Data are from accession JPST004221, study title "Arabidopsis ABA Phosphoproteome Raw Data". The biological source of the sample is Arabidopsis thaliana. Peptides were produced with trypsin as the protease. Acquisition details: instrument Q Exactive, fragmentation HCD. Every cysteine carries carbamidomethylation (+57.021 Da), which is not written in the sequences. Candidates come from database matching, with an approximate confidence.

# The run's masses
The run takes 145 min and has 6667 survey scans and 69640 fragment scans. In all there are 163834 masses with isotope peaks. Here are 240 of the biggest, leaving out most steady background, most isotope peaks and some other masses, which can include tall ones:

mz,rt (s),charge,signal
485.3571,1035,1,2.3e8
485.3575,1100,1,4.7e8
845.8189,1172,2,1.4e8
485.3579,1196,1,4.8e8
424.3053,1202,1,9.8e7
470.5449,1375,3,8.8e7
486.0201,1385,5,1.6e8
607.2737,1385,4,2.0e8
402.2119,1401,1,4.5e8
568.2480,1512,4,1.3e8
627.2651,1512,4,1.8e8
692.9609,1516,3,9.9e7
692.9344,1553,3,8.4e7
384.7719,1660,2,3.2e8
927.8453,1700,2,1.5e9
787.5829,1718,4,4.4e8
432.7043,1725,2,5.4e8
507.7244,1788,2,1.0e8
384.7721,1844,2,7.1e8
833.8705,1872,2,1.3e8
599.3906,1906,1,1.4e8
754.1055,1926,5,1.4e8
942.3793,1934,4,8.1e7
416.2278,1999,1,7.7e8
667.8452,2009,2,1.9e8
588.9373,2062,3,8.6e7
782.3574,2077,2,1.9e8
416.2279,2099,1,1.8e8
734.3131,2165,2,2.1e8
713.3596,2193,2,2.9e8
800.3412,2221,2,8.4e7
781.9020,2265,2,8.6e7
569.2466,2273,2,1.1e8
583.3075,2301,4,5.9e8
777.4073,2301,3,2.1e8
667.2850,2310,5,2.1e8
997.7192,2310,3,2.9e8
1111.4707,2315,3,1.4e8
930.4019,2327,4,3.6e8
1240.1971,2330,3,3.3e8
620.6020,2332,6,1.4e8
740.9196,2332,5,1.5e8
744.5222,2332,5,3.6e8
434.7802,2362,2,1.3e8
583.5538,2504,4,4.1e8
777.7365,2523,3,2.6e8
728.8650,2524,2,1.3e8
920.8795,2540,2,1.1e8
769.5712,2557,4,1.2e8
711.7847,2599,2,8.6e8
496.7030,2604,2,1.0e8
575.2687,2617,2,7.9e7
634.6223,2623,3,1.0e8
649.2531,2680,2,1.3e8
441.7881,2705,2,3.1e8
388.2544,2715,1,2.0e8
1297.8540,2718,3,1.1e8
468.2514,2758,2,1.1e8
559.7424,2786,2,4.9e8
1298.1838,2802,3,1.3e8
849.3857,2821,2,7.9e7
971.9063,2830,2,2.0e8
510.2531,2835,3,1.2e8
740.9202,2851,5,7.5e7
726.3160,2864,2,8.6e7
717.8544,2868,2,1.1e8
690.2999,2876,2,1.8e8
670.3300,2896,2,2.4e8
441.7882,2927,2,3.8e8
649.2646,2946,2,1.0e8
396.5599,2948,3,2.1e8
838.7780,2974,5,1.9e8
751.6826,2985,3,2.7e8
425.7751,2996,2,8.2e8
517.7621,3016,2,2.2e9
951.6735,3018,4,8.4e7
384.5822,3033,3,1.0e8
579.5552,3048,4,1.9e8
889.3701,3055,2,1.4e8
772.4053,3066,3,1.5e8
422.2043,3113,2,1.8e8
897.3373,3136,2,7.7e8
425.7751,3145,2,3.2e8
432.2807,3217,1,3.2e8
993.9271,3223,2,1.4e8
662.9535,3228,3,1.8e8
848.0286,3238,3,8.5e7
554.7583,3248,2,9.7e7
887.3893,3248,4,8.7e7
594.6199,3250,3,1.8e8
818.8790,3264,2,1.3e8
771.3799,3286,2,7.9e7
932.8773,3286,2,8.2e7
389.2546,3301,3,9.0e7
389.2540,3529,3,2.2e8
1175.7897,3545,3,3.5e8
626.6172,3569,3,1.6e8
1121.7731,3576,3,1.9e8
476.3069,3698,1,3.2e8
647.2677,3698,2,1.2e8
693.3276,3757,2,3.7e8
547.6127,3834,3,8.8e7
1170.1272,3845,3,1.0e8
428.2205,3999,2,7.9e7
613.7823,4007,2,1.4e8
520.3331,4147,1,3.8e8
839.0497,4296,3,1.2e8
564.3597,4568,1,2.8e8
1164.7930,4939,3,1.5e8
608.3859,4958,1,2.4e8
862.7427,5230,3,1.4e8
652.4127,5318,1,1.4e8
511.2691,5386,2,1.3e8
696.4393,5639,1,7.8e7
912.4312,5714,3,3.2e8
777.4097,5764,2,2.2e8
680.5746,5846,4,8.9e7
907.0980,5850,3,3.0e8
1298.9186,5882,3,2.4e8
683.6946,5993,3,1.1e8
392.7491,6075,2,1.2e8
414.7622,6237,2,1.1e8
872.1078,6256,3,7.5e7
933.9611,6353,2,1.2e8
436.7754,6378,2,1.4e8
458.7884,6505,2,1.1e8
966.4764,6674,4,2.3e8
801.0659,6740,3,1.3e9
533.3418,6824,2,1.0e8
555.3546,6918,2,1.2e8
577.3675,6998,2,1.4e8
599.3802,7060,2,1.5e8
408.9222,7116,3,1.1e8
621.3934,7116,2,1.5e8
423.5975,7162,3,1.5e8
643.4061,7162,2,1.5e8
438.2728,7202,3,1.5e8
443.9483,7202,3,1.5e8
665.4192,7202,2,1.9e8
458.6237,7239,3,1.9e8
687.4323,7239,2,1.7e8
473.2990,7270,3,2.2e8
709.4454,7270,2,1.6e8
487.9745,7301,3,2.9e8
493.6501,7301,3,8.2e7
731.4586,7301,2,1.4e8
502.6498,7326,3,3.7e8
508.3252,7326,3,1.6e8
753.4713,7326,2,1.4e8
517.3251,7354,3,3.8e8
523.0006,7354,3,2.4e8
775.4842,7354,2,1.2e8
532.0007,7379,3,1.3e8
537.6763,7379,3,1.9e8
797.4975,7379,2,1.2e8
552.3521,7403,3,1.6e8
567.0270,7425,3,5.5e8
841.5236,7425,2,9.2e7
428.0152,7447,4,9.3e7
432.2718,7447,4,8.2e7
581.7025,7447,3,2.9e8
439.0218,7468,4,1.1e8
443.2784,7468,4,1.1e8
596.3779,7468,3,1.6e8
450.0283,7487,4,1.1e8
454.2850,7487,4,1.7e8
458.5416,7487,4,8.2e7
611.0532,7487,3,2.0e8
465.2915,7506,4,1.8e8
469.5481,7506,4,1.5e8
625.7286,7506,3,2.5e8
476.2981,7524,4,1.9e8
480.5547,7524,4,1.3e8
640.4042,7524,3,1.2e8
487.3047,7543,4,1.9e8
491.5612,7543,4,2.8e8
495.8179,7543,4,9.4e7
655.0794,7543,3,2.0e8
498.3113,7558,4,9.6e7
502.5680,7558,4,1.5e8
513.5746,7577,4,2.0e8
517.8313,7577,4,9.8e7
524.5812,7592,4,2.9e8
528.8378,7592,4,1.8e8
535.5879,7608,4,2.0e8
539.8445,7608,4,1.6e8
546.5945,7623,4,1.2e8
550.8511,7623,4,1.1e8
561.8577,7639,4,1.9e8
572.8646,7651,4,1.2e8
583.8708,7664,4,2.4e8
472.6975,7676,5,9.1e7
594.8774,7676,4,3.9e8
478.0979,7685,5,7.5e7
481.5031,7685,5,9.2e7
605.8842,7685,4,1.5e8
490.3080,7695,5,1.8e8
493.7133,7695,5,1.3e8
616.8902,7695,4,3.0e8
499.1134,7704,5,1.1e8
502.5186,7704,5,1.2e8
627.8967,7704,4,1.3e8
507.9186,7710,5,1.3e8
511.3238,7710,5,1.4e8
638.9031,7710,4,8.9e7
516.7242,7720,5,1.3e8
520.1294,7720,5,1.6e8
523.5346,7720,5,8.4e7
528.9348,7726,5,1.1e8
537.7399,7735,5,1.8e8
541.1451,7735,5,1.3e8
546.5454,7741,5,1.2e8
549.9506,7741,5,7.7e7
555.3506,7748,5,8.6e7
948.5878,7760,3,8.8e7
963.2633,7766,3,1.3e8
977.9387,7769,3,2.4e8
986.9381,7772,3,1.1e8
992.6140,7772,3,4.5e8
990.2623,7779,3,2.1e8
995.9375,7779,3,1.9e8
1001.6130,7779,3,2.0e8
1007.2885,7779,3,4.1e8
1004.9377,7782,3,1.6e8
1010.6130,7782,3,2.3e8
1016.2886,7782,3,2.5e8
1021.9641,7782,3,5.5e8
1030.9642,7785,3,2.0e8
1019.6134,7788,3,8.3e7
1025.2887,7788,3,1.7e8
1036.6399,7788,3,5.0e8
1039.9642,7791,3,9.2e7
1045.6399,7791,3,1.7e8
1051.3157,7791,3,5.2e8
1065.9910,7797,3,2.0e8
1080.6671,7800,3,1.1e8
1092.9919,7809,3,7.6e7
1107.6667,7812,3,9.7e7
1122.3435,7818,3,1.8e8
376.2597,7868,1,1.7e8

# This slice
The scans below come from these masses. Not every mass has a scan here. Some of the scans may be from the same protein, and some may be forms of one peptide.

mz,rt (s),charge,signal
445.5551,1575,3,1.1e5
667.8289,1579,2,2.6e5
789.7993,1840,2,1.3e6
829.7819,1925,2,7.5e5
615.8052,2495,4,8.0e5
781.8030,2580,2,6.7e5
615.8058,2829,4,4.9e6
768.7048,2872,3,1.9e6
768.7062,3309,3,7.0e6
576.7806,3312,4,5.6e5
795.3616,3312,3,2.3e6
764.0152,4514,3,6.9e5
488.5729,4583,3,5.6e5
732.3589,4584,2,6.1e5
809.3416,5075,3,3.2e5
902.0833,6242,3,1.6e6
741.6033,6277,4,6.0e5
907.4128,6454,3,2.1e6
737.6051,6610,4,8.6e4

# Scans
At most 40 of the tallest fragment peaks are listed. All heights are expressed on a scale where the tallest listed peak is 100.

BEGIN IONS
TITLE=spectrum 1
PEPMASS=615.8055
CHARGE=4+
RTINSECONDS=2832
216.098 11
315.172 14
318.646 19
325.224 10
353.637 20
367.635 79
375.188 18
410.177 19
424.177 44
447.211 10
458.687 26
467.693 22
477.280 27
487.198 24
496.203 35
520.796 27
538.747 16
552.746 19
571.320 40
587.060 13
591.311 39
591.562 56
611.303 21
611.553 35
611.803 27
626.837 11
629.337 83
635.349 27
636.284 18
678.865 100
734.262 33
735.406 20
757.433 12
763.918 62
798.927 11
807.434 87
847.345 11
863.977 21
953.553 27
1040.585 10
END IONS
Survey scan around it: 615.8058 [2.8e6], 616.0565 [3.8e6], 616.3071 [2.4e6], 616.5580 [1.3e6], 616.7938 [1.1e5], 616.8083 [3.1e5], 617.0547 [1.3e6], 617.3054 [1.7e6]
Top candidate: RS[Phospho]HSGELSGLSQTSPVKPGSVNR
How sure: 0.55
Next best: RSHS[Phospho]GELSGLSQTSPVKPGSVNR - 0.45
Labelled peaks (best match): 216.098 = internal-SQ, 315.172 = y6++, 318.646 = b6-H3PO4++, 325.224 = internal-PVK, 367.635 = b6++, 375.188 = b7-H3PO4++, 424.177 = b7++, 447.211 = b9-H3PO4++, 458.687 = b8-H2O++, 467.693 = b8++, 477.280 = y9++, 487.198 = b9-H2O++, 496.203 = b9++, 520.796 = y10++, 552.746 = b10++, 571.320 = y11++, 591.311 = p-H3PO4++++, 591.562 = p-H3PO4++++ iso1, 611.553 = p-NH3++++, 611.803 = p-NH3++++ iso1, 626.837 = y12-NH3++, 629.337 = y6, 635.349 = y12++, 636.284 = b6-H3PO4, 678.865 = y13++, 734.262 = b6, 735.406 = y14++, 757.433 = y7, 763.918 = y15++, 798.927 = y16-NH3++, 807.434 = y16++, 847.345 = b7, 863.977 = y17++, 953.553 = y9, 1040.585 = y10

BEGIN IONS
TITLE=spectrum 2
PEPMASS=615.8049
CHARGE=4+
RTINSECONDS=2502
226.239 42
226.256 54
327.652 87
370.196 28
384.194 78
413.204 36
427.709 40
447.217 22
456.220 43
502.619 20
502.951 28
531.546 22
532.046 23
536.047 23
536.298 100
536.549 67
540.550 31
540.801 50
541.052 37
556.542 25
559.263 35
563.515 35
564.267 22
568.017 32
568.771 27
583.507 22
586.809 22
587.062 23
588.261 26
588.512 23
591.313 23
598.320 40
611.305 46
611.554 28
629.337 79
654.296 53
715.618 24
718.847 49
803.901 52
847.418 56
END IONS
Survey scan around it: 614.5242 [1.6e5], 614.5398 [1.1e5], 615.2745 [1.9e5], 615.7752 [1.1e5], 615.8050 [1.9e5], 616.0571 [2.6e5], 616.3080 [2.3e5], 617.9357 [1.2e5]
Top candidate: RSHSGELSGLSQTS[Phospho]PVKPGSVNR
How sure: 0.70
Next best: RSHSGELSGLSQT[Phospho]SPVKPGSVNR - 0.10; RSHSGELSGLS[Phospho]QTSPVKPGSVNR - 0.10
Labelled peaks (best match): 327.652 = b6++, 384.194 = b7++, 427.709 = b8++, 447.217 = b9-H2O++, 456.220 = b9++, 591.313 = p-H3PO4++++, 611.305 = y11++, 611.554 = p-NH3++++, 629.337 = y6, 654.296 = b6, 718.847 = y13++, 803.901 = y15++, 847.418 = y16++

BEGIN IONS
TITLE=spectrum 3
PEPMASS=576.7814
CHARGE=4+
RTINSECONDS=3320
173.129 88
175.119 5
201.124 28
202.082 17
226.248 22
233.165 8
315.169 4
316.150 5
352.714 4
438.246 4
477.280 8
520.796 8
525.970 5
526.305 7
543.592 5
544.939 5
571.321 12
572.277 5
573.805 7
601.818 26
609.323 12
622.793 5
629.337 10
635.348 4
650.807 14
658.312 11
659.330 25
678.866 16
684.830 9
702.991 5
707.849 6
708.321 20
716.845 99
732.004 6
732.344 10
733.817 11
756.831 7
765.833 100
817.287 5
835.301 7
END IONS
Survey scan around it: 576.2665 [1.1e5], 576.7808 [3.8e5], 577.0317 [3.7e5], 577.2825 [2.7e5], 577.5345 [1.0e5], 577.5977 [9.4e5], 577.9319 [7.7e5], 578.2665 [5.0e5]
Top candidate: S[Phospho]HSGELSGLSQTSPVKPGSVNR
How sure: 0.65
Next best: SHS[Phospho]GELSGLSQTSPVKPGSVNR - 0.20; SHSGELS[Phospho]GLSQTSPVKPGSVNR - 0.05
Labelled peaks (best match): 175.119 = y1, 315.169 = y6++, 477.280 = y9++, 520.796 = y10++, 571.321 = y11++, 572.277 = p-H2O++++, 629.337 = y6, 635.348 = y12++, 678.866 = y13++, 765.833 = b15-NH3++, 817.287 = b8-H2O, 835.301 = b8

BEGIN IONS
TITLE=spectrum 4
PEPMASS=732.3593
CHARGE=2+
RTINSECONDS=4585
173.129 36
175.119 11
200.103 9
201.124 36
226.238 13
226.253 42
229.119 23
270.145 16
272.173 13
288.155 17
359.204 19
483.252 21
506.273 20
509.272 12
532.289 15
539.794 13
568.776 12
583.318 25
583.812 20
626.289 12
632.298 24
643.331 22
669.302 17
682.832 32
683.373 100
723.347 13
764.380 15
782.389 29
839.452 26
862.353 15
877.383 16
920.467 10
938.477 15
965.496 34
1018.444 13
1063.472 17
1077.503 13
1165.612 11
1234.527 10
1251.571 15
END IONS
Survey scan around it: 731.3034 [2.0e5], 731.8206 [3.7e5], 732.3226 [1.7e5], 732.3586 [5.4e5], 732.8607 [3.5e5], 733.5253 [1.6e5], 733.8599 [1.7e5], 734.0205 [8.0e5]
Top candidate: SLSIGS[Phospho]PVHFSPR
How sure: 0.99
Labelled peaks: 173.129 = a2, 175.119 = y1, 201.124 = b2, 270.145 = b3-H2O, 272.173 = y2, 288.155 = b3, 359.204 = y3, 483.252 = y9-H3PO4++, 506.273 = y4, 539.794 = y10-H3PO4++, 632.298 = y11++, 643.331 = y5, 683.373 = p-H3PO4++, 723.347 = p-H2O++, 839.452 = y7, 965.496 = y9-H3PO4, 1063.472 = y9, 1165.612 = y11-H3PO4

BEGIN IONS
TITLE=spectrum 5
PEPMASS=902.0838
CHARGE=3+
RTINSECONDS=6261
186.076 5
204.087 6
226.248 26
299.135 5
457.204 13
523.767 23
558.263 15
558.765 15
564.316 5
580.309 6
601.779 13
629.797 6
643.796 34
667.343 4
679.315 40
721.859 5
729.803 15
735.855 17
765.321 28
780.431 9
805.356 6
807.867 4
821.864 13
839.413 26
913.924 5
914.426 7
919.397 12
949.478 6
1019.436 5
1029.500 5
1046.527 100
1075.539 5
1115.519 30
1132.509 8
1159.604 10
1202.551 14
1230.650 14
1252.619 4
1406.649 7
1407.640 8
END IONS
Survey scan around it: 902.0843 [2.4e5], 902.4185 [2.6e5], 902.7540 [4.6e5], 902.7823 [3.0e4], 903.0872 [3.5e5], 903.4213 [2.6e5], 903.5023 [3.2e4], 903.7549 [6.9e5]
Top candidate: SASAGT[Phospho]PLIYSGLGFSPVNNNNNSSR
How sure: 0.30
Next best: S[Phospho]ASAGTPLIYSGLGFSPVNNNNNSSR - 0.30; SAS[Phospho]AGTPLIYSGLGFSPVNNNNNSSR - 0.25
Labelled peaks (best match): 299.135 = b4-H2O, 457.204 = b6-H3PO4, 558.263 = y10++, 558.765 = y10++ iso1, 601.779 = y11++, 667.343 = b8-H3PO4, 765.321 = b8, 780.431 = b9-H3PO4, 805.356 = y7, 913.924 = y17++, 914.426 = y17++ iso1, 919.397 = y8, 1075.539 = y20++, 1115.519 = y10, 1202.551 = y11, 1406.649 = y13, 1407.640 = y13 iso1

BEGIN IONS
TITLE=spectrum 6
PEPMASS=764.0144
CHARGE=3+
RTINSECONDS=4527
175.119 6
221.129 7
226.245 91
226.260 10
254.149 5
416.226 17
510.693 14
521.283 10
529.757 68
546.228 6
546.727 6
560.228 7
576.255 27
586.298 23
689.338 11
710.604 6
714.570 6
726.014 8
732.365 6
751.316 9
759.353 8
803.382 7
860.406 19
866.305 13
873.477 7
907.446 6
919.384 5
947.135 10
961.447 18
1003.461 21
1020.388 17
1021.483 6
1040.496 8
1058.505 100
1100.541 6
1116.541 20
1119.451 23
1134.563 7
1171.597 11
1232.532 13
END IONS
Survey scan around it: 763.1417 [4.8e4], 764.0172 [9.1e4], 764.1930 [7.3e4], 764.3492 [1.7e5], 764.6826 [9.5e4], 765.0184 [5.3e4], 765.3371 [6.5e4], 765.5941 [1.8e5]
Top candidate: GGGSGATS[Phospho]PNPGVLPTGNICPSGR
How sure: 0.65
Next best: GGGS[Phospho]GATSPNPGVLPTGNICPSGR - 0.15; GGGSGAT[Phospho]SPNPGVLPTGNICPSGR - 0.10
Labelled peaks (best match): 175.119 = y1, 254.149 = internal-PGV, 416.226 = y4, 529.757 = y10++, 576.255 = y5, 586.298 = y11++, 689.338 = y6, 803.382 = y7, 860.406 = y8, 866.305 = b10, 961.447 = y9, 1020.388 = b12, 1040.496 = y10-H2O, 1058.505 = y10, 1119.451 = b13, 1134.563 = b14-H3PO4, 1171.597 = y11, 1232.532 = b14

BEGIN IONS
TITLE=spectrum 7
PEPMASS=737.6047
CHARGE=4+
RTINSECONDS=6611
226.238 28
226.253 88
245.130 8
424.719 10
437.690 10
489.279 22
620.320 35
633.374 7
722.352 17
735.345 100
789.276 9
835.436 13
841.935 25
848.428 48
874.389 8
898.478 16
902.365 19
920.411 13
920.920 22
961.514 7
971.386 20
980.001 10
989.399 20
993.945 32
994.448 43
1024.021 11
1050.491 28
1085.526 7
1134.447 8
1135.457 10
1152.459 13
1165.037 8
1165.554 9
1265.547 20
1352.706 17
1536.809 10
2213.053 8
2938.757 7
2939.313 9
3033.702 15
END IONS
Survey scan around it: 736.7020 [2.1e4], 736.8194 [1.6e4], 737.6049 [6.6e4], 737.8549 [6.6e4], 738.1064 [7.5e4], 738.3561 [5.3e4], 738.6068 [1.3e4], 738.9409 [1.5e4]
Top candidate: SGGHDYDGLSYISDKPFFILDMSNIR
How sure: 0.90
Labelled peaks: 245.130 = internal-PF, 424.719 = y7++, 489.279 = y4, 620.320 = y5, 735.345 = y6, 789.276 = b8, 841.935 = y14++, 848.428 = y7, 898.478 = y15++, 902.365 = b9, 920.411 = b17++, 920.920 = b17++ iso1, 961.514 = y8, 971.386 = b10-H2O, 980.001 = y16++, 989.399 = b10, 993.945 = b18++, 994.448 = b18++ iso1, 1050.491 = b19++, 1134.447 = b11-H2O, 1135.457 = b11-H2O iso1, 1152.459 = b11, 1265.547 = b12, 1352.706 = y11, 2213.053 = b20

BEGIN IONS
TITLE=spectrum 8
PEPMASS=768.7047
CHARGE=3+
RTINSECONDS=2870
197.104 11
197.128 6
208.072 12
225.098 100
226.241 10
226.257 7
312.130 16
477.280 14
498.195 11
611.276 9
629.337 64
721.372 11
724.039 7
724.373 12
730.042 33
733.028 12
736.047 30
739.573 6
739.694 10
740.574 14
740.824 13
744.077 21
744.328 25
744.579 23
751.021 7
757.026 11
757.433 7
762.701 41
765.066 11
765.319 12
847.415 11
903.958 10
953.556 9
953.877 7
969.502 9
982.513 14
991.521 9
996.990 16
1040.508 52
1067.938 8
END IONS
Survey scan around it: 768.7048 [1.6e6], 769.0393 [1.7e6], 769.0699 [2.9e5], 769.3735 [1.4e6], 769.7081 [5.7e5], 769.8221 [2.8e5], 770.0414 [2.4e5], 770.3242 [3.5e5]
Top candidate: SHSGELSGLSQTS[Phospho]PVKPGSVNR
How sure: 0.60
Next best: SHSGELSGLS[Phospho]QTSPVKPGSVNR - 0.10; SHSGELS[Phospho]GLSQTSPVKPGSVNR - 0.10; SHSGELSGLSQT[Phospho]SPVKPGSVNR - 0.10
Labelled peaks (best match): 197.104 = a2, 197.128 = internal-PV, 225.098 = b2, 312.130 = b3, 477.280 = y9++, 498.195 = b5, 611.276 = b6, 629.337 = y6, 736.047 = p-H3PO4+++, 739.694 = y21+++, 757.433 = y7, 762.701 = p-H2O+++, 847.415 = y16++, 903.958 = y17++, 953.556 = y9, 991.521 = y20-H3PO4++, 996.990 = y19++, 1040.508 = y20++

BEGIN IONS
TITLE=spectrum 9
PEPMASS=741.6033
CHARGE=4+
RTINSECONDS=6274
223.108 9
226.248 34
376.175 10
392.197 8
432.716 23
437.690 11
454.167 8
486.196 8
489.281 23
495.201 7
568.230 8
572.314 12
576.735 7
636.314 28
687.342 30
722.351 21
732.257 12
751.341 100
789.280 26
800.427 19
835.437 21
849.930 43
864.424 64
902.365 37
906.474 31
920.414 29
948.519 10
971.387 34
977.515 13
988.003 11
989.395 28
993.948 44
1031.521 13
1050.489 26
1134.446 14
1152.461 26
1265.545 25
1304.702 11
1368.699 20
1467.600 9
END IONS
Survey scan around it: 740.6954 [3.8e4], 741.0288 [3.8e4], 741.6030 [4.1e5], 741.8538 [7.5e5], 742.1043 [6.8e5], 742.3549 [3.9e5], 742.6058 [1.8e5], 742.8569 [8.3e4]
Against scan 7, the neutral mass is about 15.99 Da heavier. Recurring here: scan 7's b9, b10, b11, b12, b17++, b18++, b19++ and y4. Shifted by that mass, divided by the ion's charge: that scan's y5 to 636.314, y6 to 751.341, y7 to 864.424, y7++ to 432.716, y8 to 977.515.
Top candidate: SGGHDYDGLSYISDKPFFILDM[Oxidation]SNIR
How sure: 0.99
Labelled peaks: 376.175 = y6++, 392.197 = internal-PFF, 432.716 = y7++, 454.167 = b5, 486.196 = b10-H2O++, 489.281 = y4, 495.201 = b10++, 572.314 = y5-CH4SO, 576.735 = b11++, 636.314 = y5, 687.342 = y6-CH4SO, 732.257 = b7, 751.341 = y6, 789.280 = b8, 800.427 = y7-CH4SO, 849.930 = y14++, 864.424 = y7, 902.365 = b9, 906.474 = y15++, 920.414 = b17++, 971.387 = b10-H2O, 977.515 = y8, 988.003 = y16++, 989.395 = b10, 993.948 = b18++, 1031.521 = y17++, 1050.489 = b19++, 1134.446 = b11-H2O, 1152.461 = b11, 1265.545 = b12, 1304.702 = y11-CH4SO, 1368.699 = y11, 1467.600 = b14

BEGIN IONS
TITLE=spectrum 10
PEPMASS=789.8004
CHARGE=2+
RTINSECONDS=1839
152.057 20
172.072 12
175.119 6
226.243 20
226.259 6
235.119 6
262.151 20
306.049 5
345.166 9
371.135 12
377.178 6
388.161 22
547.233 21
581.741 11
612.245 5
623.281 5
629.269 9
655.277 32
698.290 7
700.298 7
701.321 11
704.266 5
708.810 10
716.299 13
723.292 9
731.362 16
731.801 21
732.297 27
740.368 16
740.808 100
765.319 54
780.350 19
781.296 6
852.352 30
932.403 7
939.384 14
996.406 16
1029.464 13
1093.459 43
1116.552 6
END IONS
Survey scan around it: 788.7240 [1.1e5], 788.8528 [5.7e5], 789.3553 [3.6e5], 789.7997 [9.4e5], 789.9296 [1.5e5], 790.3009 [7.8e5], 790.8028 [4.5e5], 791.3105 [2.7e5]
Top candidate: GNFS[Phospho]PGSSPSGM[Oxidation]DSR
How sure: 0.99
Labelled peaks: 172.072 = b2, 175.119 = y1, 262.151 = y2, 377.178 = y3, 388.161 = b4-H3PO4, 547.233 = y11++, 581.741 = y12-H3PO4++, 629.269 = b7-H3PO4, 655.277 = y13-H3PO4++, 701.321 = y7-CH4SO, 704.266 = y13++, 716.299 = b8-H3PO4, 740.808 = p-H3PO4++, 765.319 = y7, 852.352 = y8, 932.403 = y10-CH4SO, 939.384 = y9, 996.406 = y10, 1029.464 = y11-CH4SO, 1093.459 = y11

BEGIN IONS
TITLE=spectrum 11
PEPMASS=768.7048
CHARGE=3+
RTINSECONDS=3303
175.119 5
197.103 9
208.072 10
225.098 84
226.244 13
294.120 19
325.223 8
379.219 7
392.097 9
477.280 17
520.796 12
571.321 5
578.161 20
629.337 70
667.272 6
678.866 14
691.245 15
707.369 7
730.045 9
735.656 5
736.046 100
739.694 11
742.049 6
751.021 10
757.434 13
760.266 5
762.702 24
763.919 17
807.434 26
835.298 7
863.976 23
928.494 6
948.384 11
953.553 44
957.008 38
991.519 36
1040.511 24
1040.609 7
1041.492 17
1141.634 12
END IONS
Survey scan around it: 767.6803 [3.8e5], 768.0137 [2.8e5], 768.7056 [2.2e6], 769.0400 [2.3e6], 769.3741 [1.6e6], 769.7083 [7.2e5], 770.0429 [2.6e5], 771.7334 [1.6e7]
Top candidate: SHS[Phospho]GELSGLSQTSPVKPGSVNR
How sure: 0.99
Labelled peaks: 175.119 = y1, 197.103 = a2, 225.098 = b2, 294.120 = b3-H3PO4, 325.223 = internal-PVK, 379.219 = y7++, 392.097 = b3, 477.280 = y9++, 520.796 = y10++, 571.321 = y11++, 578.161 = b5, 629.337 = y6, 667.272 = b13-H2O++, 678.866 = y13++, 691.245 = b6, 736.046 = p-H3PO4+++, 739.694 = y21+++, 757.434 = y7, 760.266 = b7-H2O, 762.702 = p-H2O+++, 763.919 = y15++, 807.434 = y16++, 835.298 = b8, 863.976 = y17++, 928.494 = y18++, 948.384 = b9, 953.553 = y9, 957.008 = y19++, 991.519 = y20-H3PO4++, 1040.511 = y20++, 1141.634 = y11

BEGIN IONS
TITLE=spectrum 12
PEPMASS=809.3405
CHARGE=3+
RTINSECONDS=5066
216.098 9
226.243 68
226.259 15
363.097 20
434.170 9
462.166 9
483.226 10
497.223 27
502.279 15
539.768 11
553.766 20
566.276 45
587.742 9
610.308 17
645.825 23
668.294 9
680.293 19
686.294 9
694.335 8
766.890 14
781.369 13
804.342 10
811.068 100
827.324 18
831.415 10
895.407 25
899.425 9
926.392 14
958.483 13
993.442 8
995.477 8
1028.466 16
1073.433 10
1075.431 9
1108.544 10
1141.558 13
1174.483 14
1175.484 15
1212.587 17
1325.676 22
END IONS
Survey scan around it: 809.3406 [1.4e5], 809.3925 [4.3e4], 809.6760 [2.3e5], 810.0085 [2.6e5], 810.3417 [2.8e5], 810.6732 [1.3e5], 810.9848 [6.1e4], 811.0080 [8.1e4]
Top candidate: not identified

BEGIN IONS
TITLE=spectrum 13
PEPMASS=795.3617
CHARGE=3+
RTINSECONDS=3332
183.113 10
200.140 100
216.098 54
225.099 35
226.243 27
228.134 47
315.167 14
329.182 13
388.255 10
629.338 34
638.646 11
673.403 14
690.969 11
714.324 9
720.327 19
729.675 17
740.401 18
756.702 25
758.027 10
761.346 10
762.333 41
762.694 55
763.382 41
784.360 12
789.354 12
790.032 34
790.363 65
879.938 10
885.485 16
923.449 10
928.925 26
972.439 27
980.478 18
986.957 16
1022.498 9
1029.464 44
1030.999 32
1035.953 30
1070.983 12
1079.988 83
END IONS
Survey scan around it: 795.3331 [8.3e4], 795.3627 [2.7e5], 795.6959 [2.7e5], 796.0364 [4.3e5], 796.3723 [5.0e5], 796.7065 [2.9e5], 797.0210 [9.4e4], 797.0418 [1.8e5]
Top candidate: SHSGELSGLSQT[Phospho]S[Phospho]PVKPGSVNR
How sure: 0.15
Next best: SHSGELSGLS[Phospho]QTS[Phospho]PVKPGSVNR - 0.15; SHSGELS[Phospho]GLSQTS[Phospho]PVKPGSVNR - 0.05; SHS[Phospho]GELSGLSQTS[Phospho]PVKPGSVNR - 0.05
Labelled peaks (best match): 225.099 = b2, 315.167 = y6++, 629.338 = y6, 740.401 = y7-NH3, 762.694 = p-H3PO4+++, 789.354 = p-H2O+++

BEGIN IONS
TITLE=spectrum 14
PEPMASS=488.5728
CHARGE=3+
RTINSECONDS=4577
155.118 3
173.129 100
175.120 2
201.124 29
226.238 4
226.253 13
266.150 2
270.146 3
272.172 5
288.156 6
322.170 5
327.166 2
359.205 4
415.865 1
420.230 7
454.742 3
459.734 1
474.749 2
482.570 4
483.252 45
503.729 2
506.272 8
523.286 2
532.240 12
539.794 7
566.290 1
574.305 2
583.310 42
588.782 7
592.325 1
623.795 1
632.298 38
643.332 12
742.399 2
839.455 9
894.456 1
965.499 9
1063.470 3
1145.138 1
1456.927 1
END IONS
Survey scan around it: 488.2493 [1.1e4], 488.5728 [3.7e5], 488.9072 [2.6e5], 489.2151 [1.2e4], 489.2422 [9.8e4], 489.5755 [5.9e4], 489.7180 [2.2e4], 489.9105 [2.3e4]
Same neutral mass as scan 4, at another charge and at about the same time. The peaks in common include that scan's y1, y2, y3, y4, y5, y7, y9 and y11++.
Top candidate: SLSIGS[Phospho]PVHFSPR
How sure: 0.99
Labelled peaks: 173.129 = a2, 175.120 = y1, 201.124 = b2, 270.146 = b3-H2O, 272.172 = y2, 288.156 = b3, 322.170 = y5++, 359.205 = y3, 420.230 = y7++, 454.742 = y8-H3PO4++, 482.570 = p-H2O+++, 483.252 = y9-H3PO4++, 503.729 = y8++, 506.272 = y4, 532.240 = y9++, 539.794 = y10-H3PO4++, 583.310 = y11-H3PO4++, 588.782 = y10++, 632.298 = y11++, 643.332 = y5, 742.399 = y6, 839.455 = y7, 965.499 = y9-H3PO4, 1063.470 = y9

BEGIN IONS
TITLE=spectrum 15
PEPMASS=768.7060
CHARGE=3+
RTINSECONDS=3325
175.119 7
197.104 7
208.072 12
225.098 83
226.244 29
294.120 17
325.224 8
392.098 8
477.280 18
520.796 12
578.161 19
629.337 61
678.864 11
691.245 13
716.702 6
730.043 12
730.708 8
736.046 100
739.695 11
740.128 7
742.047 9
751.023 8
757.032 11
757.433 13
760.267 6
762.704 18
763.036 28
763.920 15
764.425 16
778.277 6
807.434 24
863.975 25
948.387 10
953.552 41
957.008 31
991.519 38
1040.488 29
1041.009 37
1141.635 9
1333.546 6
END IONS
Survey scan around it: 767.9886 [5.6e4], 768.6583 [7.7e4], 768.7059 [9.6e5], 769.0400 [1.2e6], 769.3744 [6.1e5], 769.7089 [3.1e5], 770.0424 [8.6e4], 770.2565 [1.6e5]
Same precursor as scan 11 and at about the same time. Shared peaks include scan 11's y10++, y11, y13++, y15++, y16++, y17++, y19++ and y21+++.
Top candidate: SHS[Phospho]GELSGLSQTSPVKPGSVNR
How sure: 0.99
Labelled peaks: 175.119 = y1, 197.104 = a2, 225.098 = b2, 294.120 = b3-H3PO4, 325.224 = internal-PVK, 392.098 = b3, 477.280 = y9++, 520.796 = y10++, 578.161 = b5, 629.337 = y6, 678.864 = y13++, 691.245 = b6, 736.046 = p-H3PO4+++, 739.695 = y21+++, 757.433 = y7, 760.267 = b7-H2O, 762.704 = p-H2O+++, 763.036 = p-NH3+++, 763.920 = y15++, 764.425 = y15++ iso1, 778.277 = b7, 807.434 = y16++, 863.975 = y17++, 948.387 = b9, 953.552 = y9, 957.008 = y19++, 991.519 = y20-H3PO4++, 1141.635 = y11, 1333.546 = b13-H2O

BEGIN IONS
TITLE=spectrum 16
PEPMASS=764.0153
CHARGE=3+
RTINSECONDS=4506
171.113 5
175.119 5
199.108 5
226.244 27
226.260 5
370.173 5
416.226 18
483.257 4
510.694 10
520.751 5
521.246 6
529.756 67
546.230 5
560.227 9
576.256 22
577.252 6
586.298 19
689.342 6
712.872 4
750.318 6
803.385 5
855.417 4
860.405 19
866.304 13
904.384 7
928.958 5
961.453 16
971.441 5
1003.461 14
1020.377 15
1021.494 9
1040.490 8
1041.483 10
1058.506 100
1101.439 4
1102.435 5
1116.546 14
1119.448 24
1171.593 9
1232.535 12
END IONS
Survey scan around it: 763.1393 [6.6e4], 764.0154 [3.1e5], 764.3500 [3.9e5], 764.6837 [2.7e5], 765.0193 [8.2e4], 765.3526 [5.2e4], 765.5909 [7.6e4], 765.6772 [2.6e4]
Top candidate: GGGSGATS[Phospho]PNPGVLPTGNICPSGR
How sure: 0.65
Next best: GGGS[Phospho]GATSPNPGVLPTGNICPSGR - 0.15; GGGSGAT[Phospho]SPNPGVLPTGNICPSGR - 0.10
Labelled peaks (best match): 171.113 = internal-PT-CO, 175.119 = y1, 199.108 = internal-PT, 370.173 = internal-PTGN, 416.226 = y4, 483.257 = internal-PTGNI, 520.751 = y10-H2O++, 521.246 = y10-NH3++, 529.756 = y10++, 576.256 = y5, 586.298 = y11++, 689.342 = y6, 712.872 = y14++, 803.385 = y7, 860.405 = y8, 866.304 = b10, 961.453 = y9, 1020.377 = b12, 1040.490 = y10-H2O, 1041.483 = y10-NH3, 1058.506 = y10, 1101.439 = b13-H2O, 1102.435 = b13-H2O iso1, 1119.448 = b13, 1171.593 = y11, 1232.535 = b14

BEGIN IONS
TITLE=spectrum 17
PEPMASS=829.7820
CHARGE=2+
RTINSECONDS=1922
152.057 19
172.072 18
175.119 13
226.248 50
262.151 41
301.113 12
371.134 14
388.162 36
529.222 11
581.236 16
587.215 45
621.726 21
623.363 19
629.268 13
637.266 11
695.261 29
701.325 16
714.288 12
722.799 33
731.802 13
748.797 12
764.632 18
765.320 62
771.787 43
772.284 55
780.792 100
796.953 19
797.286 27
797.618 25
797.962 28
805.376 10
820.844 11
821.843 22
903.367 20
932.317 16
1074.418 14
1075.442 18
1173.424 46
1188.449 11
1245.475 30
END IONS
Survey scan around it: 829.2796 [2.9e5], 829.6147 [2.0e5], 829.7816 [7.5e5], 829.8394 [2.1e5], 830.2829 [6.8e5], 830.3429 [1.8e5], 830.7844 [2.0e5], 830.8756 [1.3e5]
Compared with scan 10, the neutral mass is about 79.96 Da heavier. Shared peaks include scan 10's b2, y1, y2 and y7. Shifted by that mass, divided by the ion's charge: scan 10's y8 to 932.317, y11 to 1173.424, y11++ to 587.215.
Top candidate: GNFS[Phospho]PGSS[Phospho]PSGM[Oxidation]DSR
How sure: 0.99
Labelled peaks: 172.072 = b2, 175.119 = y1, 262.151 = y2, 388.162 = b4-H3PO4, 581.236 = y5, 587.215 = y11++, 621.726 = y12-H3PO4++, 629.268 = b7-H3PO4, 695.261 = y13-H3PO4++, 701.325 = y7-CH4SO, 765.320 = y7, 780.792 = p-H3PO4++, 932.317 = y8, 1075.442 = y11-H3PO4, 1173.424 = y11

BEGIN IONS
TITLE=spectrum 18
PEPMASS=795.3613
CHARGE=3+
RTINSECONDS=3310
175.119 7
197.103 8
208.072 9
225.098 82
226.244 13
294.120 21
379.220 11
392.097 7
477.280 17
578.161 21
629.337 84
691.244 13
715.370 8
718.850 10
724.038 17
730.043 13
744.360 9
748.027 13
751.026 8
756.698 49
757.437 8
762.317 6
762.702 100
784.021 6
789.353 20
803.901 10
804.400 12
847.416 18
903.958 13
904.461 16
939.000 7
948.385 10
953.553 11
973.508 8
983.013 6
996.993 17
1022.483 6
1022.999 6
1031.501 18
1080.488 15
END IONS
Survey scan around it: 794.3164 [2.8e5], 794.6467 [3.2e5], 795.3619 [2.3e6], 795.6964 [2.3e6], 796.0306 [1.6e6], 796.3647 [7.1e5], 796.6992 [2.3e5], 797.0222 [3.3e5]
Compared with scan 15, this peptide measures about 79.97 Da heavier. Shared peaks include that scan's b5, b6, b9, y1, y6, y7, y9 and y9++. Moved by the same mass, divided by the ion's charge: scan 15's y13++ to 718.850, y15++ to 803.901, y16++ to 847.416, y17++ to 903.958, y19++ to 996.993.
Top candidate: SHS[Phospho]GELSGLSQTS[Phospho]PVKPGSVNR
How sure: 0.70
Next best: SHS[Phospho]GELSGLSQT[Phospho]SPVKPGSVNR - 0.10; SHS[Phospho]GELSGLS[Phospho]QTSPVKPGSVNR - 0.10
Labelled peaks (best match): 175.119 = y1, 197.103 = a2, 225.098 = b2, 294.120 = b3-H3PO4, 379.220 = y7++, 392.097 = b3, 477.280 = y9++, 578.161 = b5, 629.337 = y6, 691.244 = b6, 718.850 = y13++, 757.437 = y7, 762.702 = p-H3PO4+++, 789.353 = p-H2O+++, 803.901 = y15++, 804.400 = y15++ iso1, 847.416 = y16++, 903.958 = y17++, 904.461 = y17++ iso1, 948.385 = b9, 953.553 = y9, 996.993 = y19++, 1031.501 = y20-H3PO4++, 1080.488 = y20++

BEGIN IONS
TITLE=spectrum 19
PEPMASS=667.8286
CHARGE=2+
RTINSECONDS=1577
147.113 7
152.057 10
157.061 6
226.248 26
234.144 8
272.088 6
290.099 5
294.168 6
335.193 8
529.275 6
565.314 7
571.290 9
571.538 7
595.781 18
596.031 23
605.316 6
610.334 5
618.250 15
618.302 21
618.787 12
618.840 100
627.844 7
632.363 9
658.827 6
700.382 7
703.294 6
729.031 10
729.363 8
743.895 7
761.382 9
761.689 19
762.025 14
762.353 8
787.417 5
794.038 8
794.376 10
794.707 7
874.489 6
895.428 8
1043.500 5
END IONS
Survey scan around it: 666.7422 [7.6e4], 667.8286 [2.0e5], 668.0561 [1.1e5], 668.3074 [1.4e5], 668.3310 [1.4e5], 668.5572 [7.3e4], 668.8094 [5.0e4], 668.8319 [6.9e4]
Top candidate: RHS[Phospho]LEPSITSK
How sure: 0.99
Labelled peaks: 147.113 = y1, 234.144 = y2, 294.168 = b2, 335.193 = y3, 605.316 = b5-H3PO4, 618.840 = p-H3PO4++, 632.363 = y6, 658.827 = p-H2O++, 703.294 = b5, 874.489 = y8

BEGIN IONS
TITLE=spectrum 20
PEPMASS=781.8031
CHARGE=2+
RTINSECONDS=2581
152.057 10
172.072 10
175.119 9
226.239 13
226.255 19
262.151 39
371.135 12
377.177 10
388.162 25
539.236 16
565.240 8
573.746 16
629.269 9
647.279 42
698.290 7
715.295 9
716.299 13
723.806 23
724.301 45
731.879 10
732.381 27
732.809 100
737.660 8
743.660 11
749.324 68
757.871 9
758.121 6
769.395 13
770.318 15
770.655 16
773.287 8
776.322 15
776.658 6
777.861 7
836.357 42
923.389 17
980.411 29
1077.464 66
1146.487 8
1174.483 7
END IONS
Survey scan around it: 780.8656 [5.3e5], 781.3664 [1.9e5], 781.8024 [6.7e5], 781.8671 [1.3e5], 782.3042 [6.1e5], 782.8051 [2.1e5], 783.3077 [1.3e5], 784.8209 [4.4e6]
Against scan 10, the neutral mass is about 15.99 Da lighter. The peaks in common include scan 10's b2, y1, y2 and y3. Shifted by that mass: that scan's y7 to 749.324, y8 to 836.357, y9 to 923.389, y10 to 980.411, y11 to 1077.464.
Top candidate: GNFS[Phospho]PGSSPSGMDSR
How sure: 0.99
Labelled peaks: 172.072 = b2, 175.119 = y1, 262.151 = y2, 377.177 = y3, 388.162 = b4-H3PO4, 539.236 = y11++, 565.240 = y5, 573.746 = y12-H3PO4++, 629.269 = b7-H3PO4, 647.279 = y13-H3PO4++, 716.299 = b8-H3PO4, 732.809 = p-H3PO4++, 749.324 = y7, 773.287 = p-NH3++, 836.357 = y8, 923.389 = y9, 980.411 = y10, 1077.464 = y11, 1146.487 = y12-H3PO4

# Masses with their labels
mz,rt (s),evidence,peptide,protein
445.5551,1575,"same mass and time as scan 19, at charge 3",RHS[Phospho]LEPSITSK,TTL4
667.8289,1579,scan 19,RHS[Phospho]LEPSITSK,TTL4
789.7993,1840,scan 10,GNFS[Phospho]PGSSPSGM[Oxidation]DSR,RNA-binding (RRM/RBD/RNP motifs) family protein (A0A1I9LQK5)
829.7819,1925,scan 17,GNFS[Phospho]PGSS[Phospho]PSGM[Oxidation]DSR,RNA-binding (RRM/RBD/RNP motifs) family protein (A0A1I9LQK5)
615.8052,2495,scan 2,RSHSGELSGLSQTS[Phospho]PVKPGSVNR (site uncertain),TTL4
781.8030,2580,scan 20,GNFS[Phospho]PGSSPSGMDSR,RNA-binding (RRM/RBD/RNP motifs) family protein (A0A1I9LQK5)
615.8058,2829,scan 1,RS[Phospho]HSGELSGLSQTSPVKPGSVNR (site uncertain),TTL4
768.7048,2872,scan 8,SHSGELSGLSQTS[Phospho]PVKPGSVNR (site uncertain),TTL4
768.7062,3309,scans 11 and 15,SHS[Phospho]GELSGLSQTSPVKPGSVNR,TTL4
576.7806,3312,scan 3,S[Phospho]HSGELSGLSQTSPVKPGSVNR (site uncertain),TTL4
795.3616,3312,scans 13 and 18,SHS[Phospho]GELSGLSQTS[Phospho]PVKPGSVNR (site uncertain),TTL4
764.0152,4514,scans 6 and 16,GGGSGATS[Phospho]PNPGVLPTGNICPSGR (site uncertain),TTL4
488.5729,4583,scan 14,SLSIGS[Phospho]PVHFSPR,RNA-binding (RRM/RBD/RNP motifs) family protein (A0A1I9LQK5)
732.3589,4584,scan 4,SLSIGS[Phospho]PVHFSPR,RNA-binding (RRM/RBD/RNP motifs) family protein (A0A1I9LQK5)
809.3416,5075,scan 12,no label,-
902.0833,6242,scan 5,SASAGT[Phospho]PLIYSGLGFSPVNNNNNSSR (site uncertain),TTL4
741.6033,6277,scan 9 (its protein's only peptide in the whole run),SGGHDYDGLSYISDKPFFILDM[Oxidation]SNIR,At4g20830 (rests on one peptide)
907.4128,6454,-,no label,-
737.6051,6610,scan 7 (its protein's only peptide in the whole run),SGGHDYDGLSYISDKPFFILDMSNIR,At4g20830 (rests on one peptide)

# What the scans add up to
- Scans 1, 2, 3, 5, 6, 8, 11, 15, 16, 18 and 19: 5 peptides of TPR repeat-containing thioredoxin TTL4 (TTL4, Q84JR9). These scans cover residues 6-16, 82-104 and 113-162 of its 682 residues. Scan 13 may belong here too.
- Scans 4, 10, 14, 17 and 20: 2 peptides of RNA-binding (RRM/RBD/RNP motifs) family protein (At3g21100, A0A1I9LQK5). These scans cover residues 414-428 and 486-498 of its 603 residues.